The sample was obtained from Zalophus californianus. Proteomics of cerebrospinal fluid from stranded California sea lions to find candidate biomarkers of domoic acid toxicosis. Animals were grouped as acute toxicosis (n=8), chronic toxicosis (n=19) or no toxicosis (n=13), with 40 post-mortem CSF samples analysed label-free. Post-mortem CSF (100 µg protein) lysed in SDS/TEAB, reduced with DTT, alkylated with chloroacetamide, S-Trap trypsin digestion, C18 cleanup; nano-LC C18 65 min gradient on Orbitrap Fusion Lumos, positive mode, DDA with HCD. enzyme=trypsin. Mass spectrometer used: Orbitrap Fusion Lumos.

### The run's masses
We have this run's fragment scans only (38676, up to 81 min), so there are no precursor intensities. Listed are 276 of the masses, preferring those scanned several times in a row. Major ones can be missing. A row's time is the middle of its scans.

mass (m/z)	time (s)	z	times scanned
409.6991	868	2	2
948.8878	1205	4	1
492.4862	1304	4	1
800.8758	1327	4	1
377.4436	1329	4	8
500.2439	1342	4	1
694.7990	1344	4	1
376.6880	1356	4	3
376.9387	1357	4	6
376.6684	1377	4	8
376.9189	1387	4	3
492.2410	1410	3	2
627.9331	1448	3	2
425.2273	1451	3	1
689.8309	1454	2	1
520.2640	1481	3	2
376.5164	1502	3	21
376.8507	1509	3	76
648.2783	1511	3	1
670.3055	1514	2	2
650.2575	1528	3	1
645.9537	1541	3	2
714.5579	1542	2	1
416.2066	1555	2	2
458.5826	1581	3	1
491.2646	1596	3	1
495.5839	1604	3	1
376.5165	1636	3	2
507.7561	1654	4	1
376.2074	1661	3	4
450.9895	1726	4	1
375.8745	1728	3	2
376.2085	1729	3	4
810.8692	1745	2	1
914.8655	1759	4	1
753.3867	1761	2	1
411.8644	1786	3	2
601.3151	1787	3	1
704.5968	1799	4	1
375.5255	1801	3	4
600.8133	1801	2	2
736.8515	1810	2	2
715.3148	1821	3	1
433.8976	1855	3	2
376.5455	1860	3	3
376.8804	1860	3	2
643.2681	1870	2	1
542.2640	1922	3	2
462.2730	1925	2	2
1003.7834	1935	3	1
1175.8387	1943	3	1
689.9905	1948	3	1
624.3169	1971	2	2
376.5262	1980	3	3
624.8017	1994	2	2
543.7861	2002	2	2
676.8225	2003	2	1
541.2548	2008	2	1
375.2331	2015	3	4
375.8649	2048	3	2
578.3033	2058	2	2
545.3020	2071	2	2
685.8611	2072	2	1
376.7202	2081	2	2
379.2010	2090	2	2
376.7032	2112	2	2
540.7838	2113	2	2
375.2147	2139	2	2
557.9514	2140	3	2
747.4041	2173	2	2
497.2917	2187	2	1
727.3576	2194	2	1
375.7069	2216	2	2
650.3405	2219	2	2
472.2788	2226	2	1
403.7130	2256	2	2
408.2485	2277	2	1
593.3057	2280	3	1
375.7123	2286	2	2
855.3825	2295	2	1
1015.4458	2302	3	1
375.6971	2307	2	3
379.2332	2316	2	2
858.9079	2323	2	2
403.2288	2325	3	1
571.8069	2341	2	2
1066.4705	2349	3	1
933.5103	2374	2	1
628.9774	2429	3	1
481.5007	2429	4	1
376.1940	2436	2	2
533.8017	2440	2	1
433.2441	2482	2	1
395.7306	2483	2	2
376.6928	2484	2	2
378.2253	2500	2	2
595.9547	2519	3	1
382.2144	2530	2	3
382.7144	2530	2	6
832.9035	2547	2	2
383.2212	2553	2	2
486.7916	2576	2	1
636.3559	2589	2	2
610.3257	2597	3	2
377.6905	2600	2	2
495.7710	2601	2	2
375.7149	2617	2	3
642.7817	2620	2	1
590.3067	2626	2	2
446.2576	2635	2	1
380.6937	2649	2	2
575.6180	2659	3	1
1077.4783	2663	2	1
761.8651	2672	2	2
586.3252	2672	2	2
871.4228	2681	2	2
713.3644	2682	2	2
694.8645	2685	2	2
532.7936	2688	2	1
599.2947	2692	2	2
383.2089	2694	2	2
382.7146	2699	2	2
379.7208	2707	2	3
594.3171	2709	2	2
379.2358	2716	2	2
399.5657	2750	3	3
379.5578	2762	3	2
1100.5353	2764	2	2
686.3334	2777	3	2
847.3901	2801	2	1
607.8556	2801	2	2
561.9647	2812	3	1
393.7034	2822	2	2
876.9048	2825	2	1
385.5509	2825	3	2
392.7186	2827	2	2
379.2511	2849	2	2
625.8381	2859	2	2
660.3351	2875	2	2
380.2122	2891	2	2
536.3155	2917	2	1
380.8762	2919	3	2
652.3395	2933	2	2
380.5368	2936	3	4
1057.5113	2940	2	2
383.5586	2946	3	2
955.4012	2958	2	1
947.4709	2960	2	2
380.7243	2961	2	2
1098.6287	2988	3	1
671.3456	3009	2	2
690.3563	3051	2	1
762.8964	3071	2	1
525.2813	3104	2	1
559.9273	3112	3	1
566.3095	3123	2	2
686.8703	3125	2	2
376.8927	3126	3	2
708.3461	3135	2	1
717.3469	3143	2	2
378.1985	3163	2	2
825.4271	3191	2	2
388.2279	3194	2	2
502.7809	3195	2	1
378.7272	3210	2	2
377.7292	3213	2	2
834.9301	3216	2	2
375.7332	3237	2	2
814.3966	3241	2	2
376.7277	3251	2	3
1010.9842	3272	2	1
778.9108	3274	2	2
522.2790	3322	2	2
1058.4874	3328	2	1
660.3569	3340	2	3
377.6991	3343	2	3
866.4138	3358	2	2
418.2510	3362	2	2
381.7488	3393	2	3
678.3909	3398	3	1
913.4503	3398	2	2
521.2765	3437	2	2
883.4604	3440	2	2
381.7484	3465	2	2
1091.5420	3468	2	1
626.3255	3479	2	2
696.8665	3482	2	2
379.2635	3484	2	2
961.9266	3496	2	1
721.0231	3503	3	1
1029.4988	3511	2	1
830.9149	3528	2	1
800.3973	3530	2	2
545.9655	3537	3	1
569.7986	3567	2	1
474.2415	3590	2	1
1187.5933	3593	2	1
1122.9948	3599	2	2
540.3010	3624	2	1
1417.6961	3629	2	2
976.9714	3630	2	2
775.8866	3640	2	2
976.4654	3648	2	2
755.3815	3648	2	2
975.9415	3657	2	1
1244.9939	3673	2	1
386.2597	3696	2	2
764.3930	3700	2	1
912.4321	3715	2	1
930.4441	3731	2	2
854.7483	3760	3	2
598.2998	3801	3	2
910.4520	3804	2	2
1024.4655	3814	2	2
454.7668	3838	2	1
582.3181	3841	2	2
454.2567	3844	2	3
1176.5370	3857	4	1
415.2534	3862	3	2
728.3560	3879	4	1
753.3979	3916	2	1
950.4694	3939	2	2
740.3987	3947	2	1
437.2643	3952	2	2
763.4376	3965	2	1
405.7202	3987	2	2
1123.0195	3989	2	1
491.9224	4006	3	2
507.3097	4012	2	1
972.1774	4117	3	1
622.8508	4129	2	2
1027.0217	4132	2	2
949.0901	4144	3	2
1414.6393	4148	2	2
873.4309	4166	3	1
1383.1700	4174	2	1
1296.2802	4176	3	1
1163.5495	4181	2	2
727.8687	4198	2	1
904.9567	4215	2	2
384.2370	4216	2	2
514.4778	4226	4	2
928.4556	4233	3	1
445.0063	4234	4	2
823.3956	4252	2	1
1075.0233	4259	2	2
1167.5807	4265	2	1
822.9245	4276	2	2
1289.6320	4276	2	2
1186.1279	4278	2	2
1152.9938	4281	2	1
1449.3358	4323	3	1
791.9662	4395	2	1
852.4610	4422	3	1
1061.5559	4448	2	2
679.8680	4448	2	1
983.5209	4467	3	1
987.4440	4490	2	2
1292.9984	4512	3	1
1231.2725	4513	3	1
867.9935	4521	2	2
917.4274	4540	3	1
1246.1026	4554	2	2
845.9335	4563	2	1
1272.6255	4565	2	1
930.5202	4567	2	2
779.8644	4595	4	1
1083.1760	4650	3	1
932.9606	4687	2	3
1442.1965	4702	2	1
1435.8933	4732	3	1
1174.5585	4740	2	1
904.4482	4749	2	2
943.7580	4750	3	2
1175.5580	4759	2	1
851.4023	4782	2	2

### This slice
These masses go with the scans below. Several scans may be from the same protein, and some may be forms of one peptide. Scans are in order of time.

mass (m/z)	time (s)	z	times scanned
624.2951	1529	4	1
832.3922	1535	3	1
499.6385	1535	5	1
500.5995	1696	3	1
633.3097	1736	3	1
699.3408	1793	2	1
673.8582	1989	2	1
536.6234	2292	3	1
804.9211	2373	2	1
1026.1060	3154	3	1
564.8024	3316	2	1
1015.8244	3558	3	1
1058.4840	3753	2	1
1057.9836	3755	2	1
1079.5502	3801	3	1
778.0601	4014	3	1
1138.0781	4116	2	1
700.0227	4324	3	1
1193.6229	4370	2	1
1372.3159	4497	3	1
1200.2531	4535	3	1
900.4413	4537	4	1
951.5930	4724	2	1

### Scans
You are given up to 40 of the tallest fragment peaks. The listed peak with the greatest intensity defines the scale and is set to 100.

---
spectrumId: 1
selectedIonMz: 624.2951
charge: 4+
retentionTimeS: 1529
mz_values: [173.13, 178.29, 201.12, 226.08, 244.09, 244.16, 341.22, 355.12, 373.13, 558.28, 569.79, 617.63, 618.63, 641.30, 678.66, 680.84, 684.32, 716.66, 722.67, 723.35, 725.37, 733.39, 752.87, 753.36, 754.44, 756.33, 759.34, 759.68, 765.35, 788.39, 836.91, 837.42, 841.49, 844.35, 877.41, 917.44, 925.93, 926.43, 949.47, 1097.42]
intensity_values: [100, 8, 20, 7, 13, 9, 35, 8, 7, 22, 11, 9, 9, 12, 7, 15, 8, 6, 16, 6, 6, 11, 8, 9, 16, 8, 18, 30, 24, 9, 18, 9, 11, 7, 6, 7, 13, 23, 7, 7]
Annotated peaks: 244.16 is y2, 341.22 is y3, 754.44 is y7, 841.49 is y8, 569.79 is y10^2, 756.33 is y13^2, 877.41 is y15^2, 925.93 is y16^2, 617.63 is y16^3, 641.30 is y17^3, 684.32 is y18^3, 765.35 is y20^3, 201.12 is b2, 917.44 is y16-NH3^2, 173.13 is a2, 226.08 is int. EN-H2O, 244.09 is int. EN, 355.12 is int. ENE-H2O, 373.13 is int. ENE, 926.43 is y16^2 M+1
Ranking:
- SLENEAPNKEEDC(cam)HSPTSKPPK, 99%

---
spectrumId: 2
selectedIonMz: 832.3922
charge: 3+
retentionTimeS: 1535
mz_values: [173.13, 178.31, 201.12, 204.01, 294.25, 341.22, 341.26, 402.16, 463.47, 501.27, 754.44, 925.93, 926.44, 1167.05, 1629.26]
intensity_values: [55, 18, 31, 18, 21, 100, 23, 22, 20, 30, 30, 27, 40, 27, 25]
Annotated peaks: 341.22 is y3, 754.44 is y7, 925.93 is y16^2, 201.12 is b2, 173.13 is a2, 926.44 is y16^2 M+1
Ranking:
- SLENEAPNKEEDC(cam)HSPTSKPPK via the M+1 peak, 60%

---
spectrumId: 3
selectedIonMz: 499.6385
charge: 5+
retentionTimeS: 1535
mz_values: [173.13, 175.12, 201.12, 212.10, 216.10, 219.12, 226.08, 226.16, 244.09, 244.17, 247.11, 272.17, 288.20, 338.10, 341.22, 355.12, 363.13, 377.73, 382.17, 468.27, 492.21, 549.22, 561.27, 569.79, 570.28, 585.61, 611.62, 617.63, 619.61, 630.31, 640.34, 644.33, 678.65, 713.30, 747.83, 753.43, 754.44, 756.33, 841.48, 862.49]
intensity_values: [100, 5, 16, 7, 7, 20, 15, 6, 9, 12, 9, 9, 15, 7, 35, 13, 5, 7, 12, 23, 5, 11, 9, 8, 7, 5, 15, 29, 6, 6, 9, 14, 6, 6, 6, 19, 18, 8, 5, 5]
Same neutral mass as scan 1, in a different charge state and at about the same time. Recurring here: scan 1's b2, y2, y3, y7, y8, y10^2 and y16^3.
Annotated peaks: 244.17 is y2, 341.22 is y3, 754.44 is y7, 377.73 is y7^2, 841.48 is y8, 569.79 is y10^2, 617.63 is y16^3, 201.12 is b2, 226.16 is y2-H2O, 561.27 is y10-NH3^2, 747.83 is y13-NH3^2, 173.13 is a2, 212.10 is int. PN, 216.10 is int. EN-CO, 226.08 is int. EN-H2O, 244.09 is int. EN
Ranking:
- SLENEAPNKEEDC(cam)HSPTSKPPK, 90%

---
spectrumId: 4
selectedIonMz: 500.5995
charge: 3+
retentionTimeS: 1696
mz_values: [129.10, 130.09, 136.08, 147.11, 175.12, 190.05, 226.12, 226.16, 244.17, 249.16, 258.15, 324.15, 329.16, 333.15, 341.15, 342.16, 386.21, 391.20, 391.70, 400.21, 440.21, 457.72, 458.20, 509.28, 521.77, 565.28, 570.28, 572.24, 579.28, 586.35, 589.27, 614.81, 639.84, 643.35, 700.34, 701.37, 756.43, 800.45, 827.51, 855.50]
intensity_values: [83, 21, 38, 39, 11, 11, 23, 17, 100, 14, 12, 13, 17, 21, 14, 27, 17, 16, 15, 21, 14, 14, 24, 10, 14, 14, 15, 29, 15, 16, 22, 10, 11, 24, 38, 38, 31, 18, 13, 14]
Annotated peaks: 147.11 is y1, 244.17 is y2, 586.35 is y6, 701.37 is y7, 800.45 is y8, 329.16 is b3, 458.20 is b4, 572.24 is b5, 700.34 is b6, 400.21 is b7^2, 457.72 is b8^2, 579.28 is b11^2, 129.10 is y1-H2O, 130.09 is y1-NH3, 226.16 is y2-H2O, 342.16 is b6-NH3^2, 391.20 is b7-H2O^2, 391.70 is b7-NH3^2, 570.28 is b11-H2O^2
Ranking:
- RGDENKVDGVSVPK, 99%

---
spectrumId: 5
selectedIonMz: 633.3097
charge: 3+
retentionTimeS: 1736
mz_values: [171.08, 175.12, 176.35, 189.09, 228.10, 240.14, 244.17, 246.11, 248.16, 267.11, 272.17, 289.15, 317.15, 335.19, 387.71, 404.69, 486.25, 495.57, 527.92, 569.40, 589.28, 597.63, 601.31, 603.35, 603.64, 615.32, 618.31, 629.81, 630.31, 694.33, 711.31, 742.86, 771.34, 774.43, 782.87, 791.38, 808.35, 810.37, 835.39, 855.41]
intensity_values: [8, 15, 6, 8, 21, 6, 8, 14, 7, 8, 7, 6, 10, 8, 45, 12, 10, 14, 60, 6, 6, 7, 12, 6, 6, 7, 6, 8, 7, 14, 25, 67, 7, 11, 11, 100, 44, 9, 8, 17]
Annotated peaks: 175.12 is y1, 774.43 is y7, 387.71 is y7^2, 629.81 is y12^2, 694.33 is y13^2, 742.86 is y14^2, 791.38 is y15^2, 855.41 is y17^2, 189.09 is b2, 246.11 is b3, 317.15 is b4, 782.87 is y15-NH3^2, 171.08 is b2-H2O, 228.10 is b3-H2O, 289.15 is a4
Ranking:
- TSGAPPESNPADVRGEGTR, 90%

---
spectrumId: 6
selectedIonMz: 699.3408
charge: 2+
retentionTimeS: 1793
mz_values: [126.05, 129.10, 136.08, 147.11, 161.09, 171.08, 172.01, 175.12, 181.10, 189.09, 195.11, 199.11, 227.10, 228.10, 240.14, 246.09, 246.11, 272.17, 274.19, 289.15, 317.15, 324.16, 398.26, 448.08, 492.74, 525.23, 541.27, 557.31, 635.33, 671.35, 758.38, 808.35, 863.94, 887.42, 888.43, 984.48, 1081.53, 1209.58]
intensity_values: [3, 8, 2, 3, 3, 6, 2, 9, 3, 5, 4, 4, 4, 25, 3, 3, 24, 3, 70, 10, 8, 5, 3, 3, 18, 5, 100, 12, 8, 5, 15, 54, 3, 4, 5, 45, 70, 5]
Against scan 5, the neutral mass is about 500.24 Da lighter. The peaks in common include that scan's b2, b3, b4 and y1. Shifted by that mass, divided by the ion's charge: scan 5's y7 to 274.19 (y2 here), y14^2 to 492.74 (y9^2 here), y15^2 to 541.27 (y10^2 here).
Annotated peaks: 175.12 is y1, 274.19 is y2, 557.31 is y5, 671.35 is y6, 758.38 is y7, 887.42 is y8, 984.48 is y9, 492.74 is y9^2, 1081.53 is y10, 541.27 is y10^2, 1209.58 is y12, 189.09 is b2, 246.11 is b3, 317.15 is b4, 171.08 is b2-H2O, 228.10 is b3-H2O, 161.09 is a2, 289.15 is a4, 195.11 is int. PP, 199.11 is int. PE-CO, 227.10 is int. PE, 324.16 is int. PPE, 525.23 is int. PPESN
Ranking:
- TSGAPPESNPADVR, 99%

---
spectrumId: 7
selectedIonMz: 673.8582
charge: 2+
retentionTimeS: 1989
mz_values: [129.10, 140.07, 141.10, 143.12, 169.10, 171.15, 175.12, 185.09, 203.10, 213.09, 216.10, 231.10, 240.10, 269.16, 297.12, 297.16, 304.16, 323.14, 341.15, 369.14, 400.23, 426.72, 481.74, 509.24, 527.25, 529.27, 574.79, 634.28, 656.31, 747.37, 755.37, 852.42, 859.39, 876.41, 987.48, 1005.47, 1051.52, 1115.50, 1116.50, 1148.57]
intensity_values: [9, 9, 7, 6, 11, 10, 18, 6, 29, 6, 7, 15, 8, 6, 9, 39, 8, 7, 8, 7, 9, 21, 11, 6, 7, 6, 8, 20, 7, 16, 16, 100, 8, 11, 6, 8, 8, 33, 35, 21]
Annotated peaks: 175.12 is y1, 400.23 is y4, 529.27 is y5, 755.37 is y7, 852.42 is y8, 426.72 is y8^2, 1051.52 is y10, 1148.57 is y11, 574.79 is y11^2, 481.74 is y9-H2O^2, 987.48 is b10-NH3, 171.15 is a2, 141.10 is int. PA-CO, 169.10 is int. PA, 297.16 is int. PAQ
Ranking:
- VVPAQPPEEGPAR, 99%

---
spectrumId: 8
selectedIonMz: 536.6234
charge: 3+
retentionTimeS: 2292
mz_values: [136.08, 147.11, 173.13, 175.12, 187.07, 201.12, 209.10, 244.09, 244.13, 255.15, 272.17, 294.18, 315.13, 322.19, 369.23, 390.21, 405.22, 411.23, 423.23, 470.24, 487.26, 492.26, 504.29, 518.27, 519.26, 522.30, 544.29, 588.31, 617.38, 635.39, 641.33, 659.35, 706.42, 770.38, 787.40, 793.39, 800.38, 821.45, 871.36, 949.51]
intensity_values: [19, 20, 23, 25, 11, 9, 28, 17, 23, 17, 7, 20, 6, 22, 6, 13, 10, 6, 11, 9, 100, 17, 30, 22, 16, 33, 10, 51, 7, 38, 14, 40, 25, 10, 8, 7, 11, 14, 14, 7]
Annotated peaks: 175.12 is y1, 390.21 is y3, 487.26 is y4, 244.13 is y4^2, 588.31 is y5, 659.35 is y6, 787.40 is y7, 209.10 is b2, 322.19 is b3, 423.23 is b4, 522.30 is b5, 635.39 is b6, 706.42 is b7, 821.45 is b8, 411.23 is b8^2, 949.51 is b9, 470.24 is y4-NH3, 641.33 is y6-H2O, 770.38 is y7-NH3, 405.22 is b4-H2O, 504.29 is b5-H2O, 617.38 is b6-H2O, 173.13 is int. TV-CO, 187.07 is int. AD, 201.12 is int. TV, 244.09 is int. DQ, 315.13 is int. ADQ
Ranking:
- AHLTVLADQATPTNR, 99%

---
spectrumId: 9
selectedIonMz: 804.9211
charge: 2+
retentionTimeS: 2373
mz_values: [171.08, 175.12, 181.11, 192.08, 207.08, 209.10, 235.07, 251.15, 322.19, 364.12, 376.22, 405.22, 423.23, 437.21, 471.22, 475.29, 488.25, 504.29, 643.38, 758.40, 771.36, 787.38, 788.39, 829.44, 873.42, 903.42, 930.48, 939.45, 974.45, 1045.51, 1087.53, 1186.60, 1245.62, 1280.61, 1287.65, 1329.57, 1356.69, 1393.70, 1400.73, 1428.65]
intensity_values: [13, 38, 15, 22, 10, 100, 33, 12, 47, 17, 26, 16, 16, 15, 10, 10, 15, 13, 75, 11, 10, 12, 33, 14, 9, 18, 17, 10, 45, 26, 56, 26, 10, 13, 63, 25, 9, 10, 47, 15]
Against scan 8, the neutral mass is about 0.98 Da heavier. Recurring here: scan 8's b2, b3 and y1. Moved by the same mass: scan 8's y4 to 488.25, y7 to 788.39.
Annotated peaks: 175.12 is y1, 488.25 is y4, 788.39 is y7, 903.42 is y8, 974.45 is y9, 1087.53 is y10, 1186.60 is y11, 1287.65 is y12, 1400.73 is y13, 209.10 is b2, 322.19 is b3, 471.22 is y4-NH3, 771.36 is y7-NH3, 405.22 is b4-H2O, 504.29 is b5-H2O, 181.11 is a2, 251.15 is int. HL
Ranking:
- AHLTVLADQATPTN(deam)R, 98%

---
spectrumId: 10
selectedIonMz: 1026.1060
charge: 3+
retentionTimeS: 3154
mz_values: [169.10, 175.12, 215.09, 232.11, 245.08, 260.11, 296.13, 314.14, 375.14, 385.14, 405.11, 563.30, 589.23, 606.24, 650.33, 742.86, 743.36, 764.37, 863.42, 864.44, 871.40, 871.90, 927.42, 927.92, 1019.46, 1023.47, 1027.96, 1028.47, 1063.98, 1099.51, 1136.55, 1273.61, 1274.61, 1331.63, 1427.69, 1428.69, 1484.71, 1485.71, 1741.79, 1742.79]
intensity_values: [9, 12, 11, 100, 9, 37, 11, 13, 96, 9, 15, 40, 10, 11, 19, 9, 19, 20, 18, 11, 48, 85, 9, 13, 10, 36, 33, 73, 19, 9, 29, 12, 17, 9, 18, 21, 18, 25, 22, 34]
Annotated peaks: none
Ranking: unassigned
Some peaks fit a peptide that may have been co-isolated: C(cam)VDVDEC(cam)AAPSEPC(cam)GPGHLC(cam)VNSPGSFR (3+), giving 175.12 is y1, 260.11 is b2, 375.14 is b3, 563.30 is y5, 589.23 is b5, 650.33 is y6, 764.37 is y7, 1023.47 is y9, 1136.55 is y10, 1273.61 is y11, 1427.69 is y13, 1484.71 is y14, 1741.79 is y16

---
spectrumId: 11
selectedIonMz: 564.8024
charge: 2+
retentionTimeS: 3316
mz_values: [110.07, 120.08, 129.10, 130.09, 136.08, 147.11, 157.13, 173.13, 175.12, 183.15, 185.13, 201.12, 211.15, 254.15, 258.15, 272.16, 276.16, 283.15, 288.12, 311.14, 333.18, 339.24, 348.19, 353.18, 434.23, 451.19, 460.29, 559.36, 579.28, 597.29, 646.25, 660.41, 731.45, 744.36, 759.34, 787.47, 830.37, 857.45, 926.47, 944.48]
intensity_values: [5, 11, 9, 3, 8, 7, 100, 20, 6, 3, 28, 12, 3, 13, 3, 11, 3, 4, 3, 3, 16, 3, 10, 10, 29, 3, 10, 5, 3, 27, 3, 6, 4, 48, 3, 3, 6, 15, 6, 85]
Annotated peaks: 147.11 is y1, 276.16 is y2, 333.18 is y3, 434.23 is y4, 597.29 is y5, 744.36 is y6, 857.45 is y7, 944.48 is y8, 185.13 is b2, 272.16 is b3, 129.10 is y1-H2O, 130.09 is y1-NH3, 258.15 is y2-H2O, 579.28 is y5-H2O, 926.47 is y8-H2O, 254.15 is b3-H2O, 157.13 is a2, 173.13 is int. IS-CO, 201.12 is int. IS, 283.15 is int. FY-CO, 288.12 is int. TGE, 311.14 is int. FY, 348.19 is int. SLF, 451.19 is int. YTGE, 120.08 is imm F, 136.08 is imm Y
Ranking:
- AISLFYTGEK, 99%
Probable co-eluting peptide: YSHEEIAMATVTALR (3+), giving 175.12 is y1, 460.29 is y4, 559.36 is y5, 646.25 is b5, 660.41 is y6, 731.45 is y7, 759.34 is b6, 830.37 is b7

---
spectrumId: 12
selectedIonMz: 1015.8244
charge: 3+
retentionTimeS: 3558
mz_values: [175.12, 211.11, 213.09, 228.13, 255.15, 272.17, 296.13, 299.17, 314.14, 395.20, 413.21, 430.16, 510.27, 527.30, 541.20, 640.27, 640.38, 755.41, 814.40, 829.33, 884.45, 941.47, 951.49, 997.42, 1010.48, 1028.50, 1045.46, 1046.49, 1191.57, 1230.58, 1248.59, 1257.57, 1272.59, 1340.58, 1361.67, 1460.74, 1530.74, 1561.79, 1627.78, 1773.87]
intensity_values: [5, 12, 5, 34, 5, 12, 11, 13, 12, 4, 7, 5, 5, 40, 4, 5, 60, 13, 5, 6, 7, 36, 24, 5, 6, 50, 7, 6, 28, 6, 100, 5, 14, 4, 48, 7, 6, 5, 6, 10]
Annotated peaks: 175.12 is y1, 272.17 is y2, 527.30 is y5, 640.38 is y6, 755.41 is y7, 884.45 is y8, 941.47 is y9, 1028.50 is y10, 1191.57 is y11, 1248.59 is y12, 1361.67 is y13, 1460.74 is y14, 1561.79 is y15, 1773.87 is y17, 228.13 is b2, 299.17 is b3, 1046.49 is b10, 1272.59 is b12, 255.15 is y2-NH3, 510.27 is y5-NH3, 1230.58 is y12-H2O, 211.11 is b2-NH3, 213.09 is int. PD, 296.13 is int. PDT-H2O, 314.14 is int. PDT, 413.21 is int. PDTV, 430.16 is int. AEND
Ranking:
- VQAENDFGKGPEPDTVIGYSGEDLPSAPR, 99%

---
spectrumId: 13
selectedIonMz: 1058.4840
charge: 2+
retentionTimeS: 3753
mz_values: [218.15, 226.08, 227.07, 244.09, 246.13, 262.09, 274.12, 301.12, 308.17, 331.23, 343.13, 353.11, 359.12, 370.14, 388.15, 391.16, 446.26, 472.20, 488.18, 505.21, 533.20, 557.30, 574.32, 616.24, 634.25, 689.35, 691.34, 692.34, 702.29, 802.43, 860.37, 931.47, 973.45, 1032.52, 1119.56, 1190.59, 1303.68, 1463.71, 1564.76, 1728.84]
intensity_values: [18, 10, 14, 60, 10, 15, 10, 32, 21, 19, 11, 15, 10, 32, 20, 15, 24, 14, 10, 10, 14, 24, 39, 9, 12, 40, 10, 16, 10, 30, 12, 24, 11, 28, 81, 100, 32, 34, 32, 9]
Annotated peaks: 218.15 is y2, 331.23 is y3, 446.26 is y4, 574.32 is y5, 689.35 is y6, 802.43 is y7, 931.47 is y8, 1032.52 is y9, 1119.56 is y10, 1190.59 is y11, 1303.68 is y12, 1463.71 is y13, 1564.76 is y14, 244.09 is b2, 301.12 is b3, 388.15 is b4, 557.30 is y5-NH3, 226.08 is b2-H2O, 227.07 is b2-NH3, 370.14 is b4-H2O, 533.20 is b5-H2O, 634.25 is b6-H2O, 246.13 is int. C(cam)I-CO, 262.09 is int. TC(cam), 274.12 is int. C(cam)I, 359.12 is int. DQD, 472.20 is int. LDQD
Ranking:
- DQGSYTC(cam)IASTELDQDLAK via the M+1 peak, 99%

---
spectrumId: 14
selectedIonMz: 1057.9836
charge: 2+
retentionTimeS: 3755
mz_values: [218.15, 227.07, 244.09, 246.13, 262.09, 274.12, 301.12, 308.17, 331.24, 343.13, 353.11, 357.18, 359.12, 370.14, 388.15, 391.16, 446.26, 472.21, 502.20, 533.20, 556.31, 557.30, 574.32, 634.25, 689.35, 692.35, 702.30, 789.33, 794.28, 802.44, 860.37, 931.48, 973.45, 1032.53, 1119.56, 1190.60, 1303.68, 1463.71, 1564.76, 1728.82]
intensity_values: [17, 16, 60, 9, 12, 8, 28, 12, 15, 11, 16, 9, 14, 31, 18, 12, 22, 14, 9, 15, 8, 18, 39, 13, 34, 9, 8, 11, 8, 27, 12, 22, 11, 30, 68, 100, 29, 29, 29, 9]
Annotated peaks: 218.15 is y2, 331.24 is y3, 446.26 is y4, 574.32 is y5, 689.35 is y6, 802.44 is y7, 931.48 is y8, 1032.53 is y9, 1119.56 is y10, 1190.60 is y11, 1303.68 is y12, 1463.71 is y13, 1564.76 is y14, 244.09 is b2, 301.12 is b3, 388.15 is b4, 556.31 is y5-H2O, 557.30 is y5-NH3, 227.07 is b2-NH3, 370.14 is b4-H2O, 533.20 is b5-H2O, 634.25 is b6-H2O, 794.28 is b7-H2O, 246.13 is int. C(cam)I-CO, 262.09 is int. TC(cam), 274.12 is int. C(cam)I, 357.18 is int. LDQ, 359.12 is int. DQD, 472.21 is int. LDQD
Ranking:
- DQGSYTC(cam)IASTELDQDLAK, 99%

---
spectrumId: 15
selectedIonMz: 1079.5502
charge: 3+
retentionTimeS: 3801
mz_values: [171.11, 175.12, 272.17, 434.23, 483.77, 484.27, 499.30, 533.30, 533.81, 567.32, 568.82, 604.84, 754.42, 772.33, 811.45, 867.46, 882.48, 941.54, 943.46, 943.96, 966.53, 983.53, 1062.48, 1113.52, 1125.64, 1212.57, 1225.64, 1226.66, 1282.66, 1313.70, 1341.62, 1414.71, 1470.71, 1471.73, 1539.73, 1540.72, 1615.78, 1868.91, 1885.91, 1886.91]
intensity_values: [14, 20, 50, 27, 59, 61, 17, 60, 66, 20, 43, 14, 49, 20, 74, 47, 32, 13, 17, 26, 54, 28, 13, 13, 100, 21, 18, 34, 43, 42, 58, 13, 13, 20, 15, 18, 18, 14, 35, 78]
Annotated peaks: 175.12 is y1, 941.54 is y9, 1125.64 is y11, 1226.66 is y12, 1313.70 is y13, 772.33 is b7, 1113.52 is b11, 1212.57 is b12, 1341.62 is b13, 1539.73 is b15, 604.84 is y12-H2O^2, 1540.72 is b15 M+1
Ranking:
- RDPSSNDINGGVEPTPSTVSTPSPSADLLGLR, 90%

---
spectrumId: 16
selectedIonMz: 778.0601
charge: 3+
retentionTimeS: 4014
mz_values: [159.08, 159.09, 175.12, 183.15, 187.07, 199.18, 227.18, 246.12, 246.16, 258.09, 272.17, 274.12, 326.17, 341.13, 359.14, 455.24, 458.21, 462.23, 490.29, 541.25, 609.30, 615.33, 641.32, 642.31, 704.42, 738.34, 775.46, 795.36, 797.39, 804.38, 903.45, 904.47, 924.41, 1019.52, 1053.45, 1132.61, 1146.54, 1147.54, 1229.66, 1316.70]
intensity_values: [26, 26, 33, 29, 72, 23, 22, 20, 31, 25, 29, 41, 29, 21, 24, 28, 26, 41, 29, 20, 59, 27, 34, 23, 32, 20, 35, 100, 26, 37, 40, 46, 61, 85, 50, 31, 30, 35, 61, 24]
Annotated peaks: 490.29 is y4, 704.42 is y6, 775.46 is y7, 1019.52 is y9, 1132.61 is y10, 1229.66 is y11, 615.33 is y11^2, 1316.70 is y12, 187.07 is b2, 159.08 is a2, 326.17 is int. EVP, 341.13 is int. PC(cam)T-H2O, 359.14 is int. PC(cam)T, 458.21 is int. VPC(cam)T
Ranking:
- GEVPC(cam)TVTTASPLDEATLTELK, 90%
Probable co-eluting peptide: AFVHWYVGEGMEEGEFSEAR (3+), giving 175.12 is y1, 246.16 is y2, 455.24 is b4, 462.23 is y4, 609.30 is y5, 641.32 is b5, 738.34 is y6, 795.36 is y7, 804.38 is b6, 903.45 is b7, 924.41 is y8, 1053.45 is y9, 1146.54 is b10

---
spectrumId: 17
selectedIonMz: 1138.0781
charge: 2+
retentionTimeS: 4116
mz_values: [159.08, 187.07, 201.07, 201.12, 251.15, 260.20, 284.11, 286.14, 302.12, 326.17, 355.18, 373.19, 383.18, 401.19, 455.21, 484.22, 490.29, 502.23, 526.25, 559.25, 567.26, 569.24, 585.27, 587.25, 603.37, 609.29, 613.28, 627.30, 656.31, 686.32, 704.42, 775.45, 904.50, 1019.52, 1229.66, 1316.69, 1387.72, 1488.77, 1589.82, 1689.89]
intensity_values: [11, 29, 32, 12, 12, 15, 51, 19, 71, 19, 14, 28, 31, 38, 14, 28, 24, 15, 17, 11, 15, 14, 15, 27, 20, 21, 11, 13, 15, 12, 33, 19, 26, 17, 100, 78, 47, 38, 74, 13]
Against scan 16, this peptide measures about 57.02 Da lighter. The peaks in common include scan 16's y4, y6, y7, y9, y11 and y12.
Annotated peaks: 260.20 is y2, 490.29 is y4, 603.37 is y5, 704.42 is y6, 775.45 is y7, 904.50 is y8, 1019.52 is y9, 1229.66 is y11, 1316.69 is y12, 1387.72 is y13, 1488.77 is y14, 1589.82 is y15, 326.17 is b3, 587.25 is b5, 686.32 is b6, 569.24 is b5-H2O, 201.12 is a2, 559.25 is a5, 159.08 is int. AS, 455.21 is int. PLDE, 526.25 is int. PLDEA, 627.30 is int. PLDEAT
Ranking:
- EVPC(cam)TVTTASPLDEATLTELK, 99%

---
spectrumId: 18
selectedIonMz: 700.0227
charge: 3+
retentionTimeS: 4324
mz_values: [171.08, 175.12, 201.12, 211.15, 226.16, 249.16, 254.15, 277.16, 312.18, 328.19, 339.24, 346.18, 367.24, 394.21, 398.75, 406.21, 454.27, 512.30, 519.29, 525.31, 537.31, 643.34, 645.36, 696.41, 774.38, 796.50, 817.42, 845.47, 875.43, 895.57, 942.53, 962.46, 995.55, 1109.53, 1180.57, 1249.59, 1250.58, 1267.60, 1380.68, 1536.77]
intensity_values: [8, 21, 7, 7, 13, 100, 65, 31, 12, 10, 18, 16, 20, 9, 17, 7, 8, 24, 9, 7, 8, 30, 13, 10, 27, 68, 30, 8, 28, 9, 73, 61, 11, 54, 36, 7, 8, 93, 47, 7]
Annotated peaks: 175.12 is y1, 312.18 is y2, 512.30 is y4, 643.34 is y5, 774.38 is y6, 875.43 is y7, 962.46 is y8, 1109.53 is y9, 1180.57 is y10, 1267.60 is y11, 1380.68 is y12, 1536.77 is y14, 817.42 is y15^2, 277.16 is b2, 1249.59 is y11-H2O, 1250.58 is y11-NH3, 346.18 is b3-H2O, 249.16 is a2, 201.12 is int. IS, 254.15 is int. PGV, 367.24 is int. PGVI, 454.27 is int. PGVIS, 525.31 is int. PGVISA
Ranking:
- LYSTPGVISAFSTMMSIHR, 99%
Probable co-eluting peptide: LVNQQLLADPLVPPQLTIK (3+), giving 696.41 is b6, 796.50 is y7, 895.57 is y8, 995.55 is b9

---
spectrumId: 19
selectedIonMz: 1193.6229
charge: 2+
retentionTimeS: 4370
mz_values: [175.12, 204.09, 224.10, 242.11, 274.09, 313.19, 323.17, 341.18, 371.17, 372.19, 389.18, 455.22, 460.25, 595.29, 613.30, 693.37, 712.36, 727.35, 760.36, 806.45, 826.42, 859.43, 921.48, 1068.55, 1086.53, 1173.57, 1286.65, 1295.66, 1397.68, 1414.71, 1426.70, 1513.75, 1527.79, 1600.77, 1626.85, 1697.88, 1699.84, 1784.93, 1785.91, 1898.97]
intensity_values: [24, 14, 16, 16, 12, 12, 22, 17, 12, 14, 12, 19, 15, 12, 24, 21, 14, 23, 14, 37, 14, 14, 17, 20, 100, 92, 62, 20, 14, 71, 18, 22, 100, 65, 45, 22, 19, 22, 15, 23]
Annotated peaks: 175.12 is y1, 613.30 is y4, 727.35 is y5, 826.42 is y6, 1086.53 is y8, 1173.57 is y9, 1286.65 is y10, 1414.71 is y11, 1527.79 is y12, 1626.85 is y13, 1697.88 is y14, 1784.93 is y15, 1898.97 is y16, 389.18 is b4, 760.36 is b8, 859.43 is b9, 1397.68 is y11-NH3, 371.17 is b4-H2O, 224.10 is int. PGS-H2O, 242.11 is int. PGS, 341.18 is int. PGSV, 372.19 is int. VNSA, 455.22 is int. PGSVN
Ranking:
- FPGSVNSAVLQLSPYVNYQFR, 99%

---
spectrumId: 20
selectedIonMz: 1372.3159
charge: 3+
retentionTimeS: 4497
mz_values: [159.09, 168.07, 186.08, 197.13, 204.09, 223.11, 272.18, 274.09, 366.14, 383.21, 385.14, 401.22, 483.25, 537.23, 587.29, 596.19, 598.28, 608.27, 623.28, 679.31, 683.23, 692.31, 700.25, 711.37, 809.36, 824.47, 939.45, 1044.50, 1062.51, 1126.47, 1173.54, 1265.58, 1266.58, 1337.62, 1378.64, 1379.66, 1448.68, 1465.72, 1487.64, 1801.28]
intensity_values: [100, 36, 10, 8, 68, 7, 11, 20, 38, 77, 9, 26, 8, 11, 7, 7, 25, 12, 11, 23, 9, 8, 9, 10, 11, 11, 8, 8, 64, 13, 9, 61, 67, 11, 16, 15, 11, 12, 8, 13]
Annotated peaks: 623.28 is y5, 809.36 is y6, 1062.51 is y9, 1337.62 is y11, 1801.28 is y31^2, 401.22 is b3, 1044.50 is y9-H2O, 1173.54 is y10-NH3, 1448.68 is y12-NH3, 197.13 is b2-H2O, 383.21 is b3-H2O, 692.31 is int. PGVWHD, 159.09 is imm W
Ranking:
- LTWIPGDDNN(deam)SPITDYVVQFEEDQFQPGVWHDHSK, 20%
- LTWIPGDDN(deam)NSPITDYVVQFEEDQFQPGVWHDHSK, 20%
- LTWIPGDDNNSPITDYVVQFEEDQFQPGVWHDHSK via the M+1 peak, 10%
Deamidation and a 13C precursor both add about 1 Da.

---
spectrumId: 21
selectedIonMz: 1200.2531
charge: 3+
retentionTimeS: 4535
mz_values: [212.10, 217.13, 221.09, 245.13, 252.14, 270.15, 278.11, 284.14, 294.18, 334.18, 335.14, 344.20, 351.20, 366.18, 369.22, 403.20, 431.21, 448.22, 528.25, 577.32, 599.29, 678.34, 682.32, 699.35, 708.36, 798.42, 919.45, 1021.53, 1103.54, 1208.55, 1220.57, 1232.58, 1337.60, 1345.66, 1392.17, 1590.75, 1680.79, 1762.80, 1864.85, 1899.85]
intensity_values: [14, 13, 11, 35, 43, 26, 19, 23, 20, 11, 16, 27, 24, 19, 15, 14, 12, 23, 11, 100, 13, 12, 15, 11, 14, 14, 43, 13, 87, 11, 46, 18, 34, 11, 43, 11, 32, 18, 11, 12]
Annotated peaks: 294.18 is y2, 577.32 is y4, 708.36 is y5, 919.45 is y7, 1103.54 is y9, 1232.58 is y10, 1345.66 is y11, 1590.75 is y13, 1762.80 is y15, 1899.85 is y16, 1220.57 is y21^2, 1392.17 is y24^2, 334.18 is b3, 448.22 is b4, 528.25 is b5-NH3, 599.29 is b6-NH3, 699.35 is b7-H2O, 798.42 is b8-H2O, 212.10 is int. NP, 217.13 is int. PF-CO, 221.09 is int. GY, 245.13 is int. PF, 252.14 is int. PAT-H2O, 270.15 is int. PAT, 278.11 is int. YN, 284.14 is int. PW, 335.14 is int. GYN, 344.20 is int. VPF, 369.22 is int. PATV, 431.21 is int. PWF, 678.34 is int. PISGWH
Ranking:
- IGYNPATVPFVPISGWHGDNMLEPSPNMPWFK, 90%

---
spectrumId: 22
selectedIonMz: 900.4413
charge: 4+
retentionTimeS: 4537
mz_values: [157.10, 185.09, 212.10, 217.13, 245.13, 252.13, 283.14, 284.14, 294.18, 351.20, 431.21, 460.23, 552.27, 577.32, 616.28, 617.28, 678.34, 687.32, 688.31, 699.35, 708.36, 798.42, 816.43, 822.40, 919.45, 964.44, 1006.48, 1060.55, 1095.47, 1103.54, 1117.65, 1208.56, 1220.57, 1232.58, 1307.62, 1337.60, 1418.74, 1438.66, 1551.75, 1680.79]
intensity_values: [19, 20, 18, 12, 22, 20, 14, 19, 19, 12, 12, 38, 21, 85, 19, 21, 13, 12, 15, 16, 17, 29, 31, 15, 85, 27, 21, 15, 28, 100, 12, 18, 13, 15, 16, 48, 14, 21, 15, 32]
Same neutral mass as scan 21, in a different charge state and at about the same time. The peaks in common include that scan's y2, y4, y5, y7, y9, y10 and y21^2.
Annotated peaks: 294.18 is y2, 577.32 is y4, 708.36 is y5, 822.40 is y6, 919.45 is y7, 460.23 is y7^2, 1006.48 is y8, 1103.54 is y9, 552.27 is y9^2, 1232.58 is y10, 1220.57 is y21^2, 816.43 is b8, 1060.55 is b10, 699.35 is b7-H2O, 798.42 is b8-H2O, 157.10 is int. PS-CO, 185.09 is int. PS, 212.10 is int. NP, 217.13 is int. PF-CO, 245.13 is int. PF, 283.14 is int. NPA, 284.14 is int. PW, 431.21 is int. PWF, 678.34 is int. PISGWH
Ranking:
- IGYNPATVPFVPISGWHGDNMLEPSPNMPWFK, 90%

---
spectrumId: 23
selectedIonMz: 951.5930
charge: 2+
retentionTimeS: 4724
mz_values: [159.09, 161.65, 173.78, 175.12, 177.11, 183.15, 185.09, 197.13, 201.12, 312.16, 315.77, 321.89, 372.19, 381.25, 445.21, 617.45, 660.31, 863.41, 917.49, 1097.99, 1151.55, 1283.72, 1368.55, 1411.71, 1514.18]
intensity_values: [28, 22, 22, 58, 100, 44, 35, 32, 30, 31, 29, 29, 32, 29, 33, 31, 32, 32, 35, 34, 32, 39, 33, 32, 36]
Annotated peaks: none
Ranking: no reliable match

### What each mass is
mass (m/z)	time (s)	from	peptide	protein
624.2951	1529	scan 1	SLENEAPNKEEDC(cam)HSPTSKPPK	EIF4B
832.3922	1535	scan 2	SLENEAPNKEEDC(cam)HSPTSKPPK via the M+1 peak (uncertain)	EIF4B, if the peptide is right
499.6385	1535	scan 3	SLENEAPNKEEDC(cam)HSPTSKPPK	EIF4B
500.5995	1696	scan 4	RGDENKVDGVSVPK	EIF4B
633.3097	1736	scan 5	TSGAPPESNPADVRGEGTR	NFASC
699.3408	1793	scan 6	TSGAPPESNPADVR	NFASC
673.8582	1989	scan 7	VVPAQPPEEGPAR	EIF4B
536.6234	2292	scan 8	AHLTVLADQATPTNR	NFASC
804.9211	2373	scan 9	AHLTVLADQATPTN(deam)R	NFASC
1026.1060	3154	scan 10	unknown	-
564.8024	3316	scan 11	AISLFYTGEK	NCL
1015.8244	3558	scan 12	VQAENDFGKGPEPDTVIGYSGEDLPSAPR	NFASC
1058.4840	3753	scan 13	DQGSYTC(cam)IASTELDQDLAK via the M+1 peak	NFASC
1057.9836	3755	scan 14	DQGSYTC(cam)IASTELDQDLAK	NFASC
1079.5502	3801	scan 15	RDPSSNDINGGVEPTPSTVSTPSPSADLLGLR	AP2A1
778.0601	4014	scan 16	GEVPC(cam)TVTTASPLDEATLTELK	ATP5PO
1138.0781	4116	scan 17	EVPC(cam)TVTTASPLDEATLTELK	ATP5PO
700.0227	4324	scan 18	LYSTPGVISAFSTMMSIHR	ATP5PO
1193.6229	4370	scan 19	FPGSVNSAVLQLSPYVNYQFR	NFASC
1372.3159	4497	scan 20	LTWIPGDDNN(deam)SPITDYVVQFEEDQFQPGVWHDHSK (only a guess)	NFASC, if the peptide is right
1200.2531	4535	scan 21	IGYNPATVPFVPISGWHGDNMLEPSPNMPWFK	EEF1A2
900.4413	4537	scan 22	IGYNPATVPFVPISGWHGDNMLEPSPNMPWFK	EEF1A2
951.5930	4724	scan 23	unknown	-

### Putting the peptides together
- Scans 1, 3, 4 and 7: 3 peptides of Eukaryotic translation initiation factor 4B (EIF4B, A0A6J2CYB1). These scans cover residues 450-471 and 517-543 of its 616 residues. Scan 2 may belong here too.
- Scans 5, 6, 8, 9, 12, 13, 14 and 19: 6 peptides of Neurofascin (NFASC, A0A6J2EKH1). These scans cover residues 717-750, 812-832, 853-871 and 932-960 of its 1359 residues. Scan 20 may belong here too.
- Scans 16, 17 and 18: 3 peptides of ATP synthase peripheral stalk subunit OSCP, mitochondrial (ATP5PO, A0A6J2CHL4). These scans cover residues 118-158 of its 213 residues.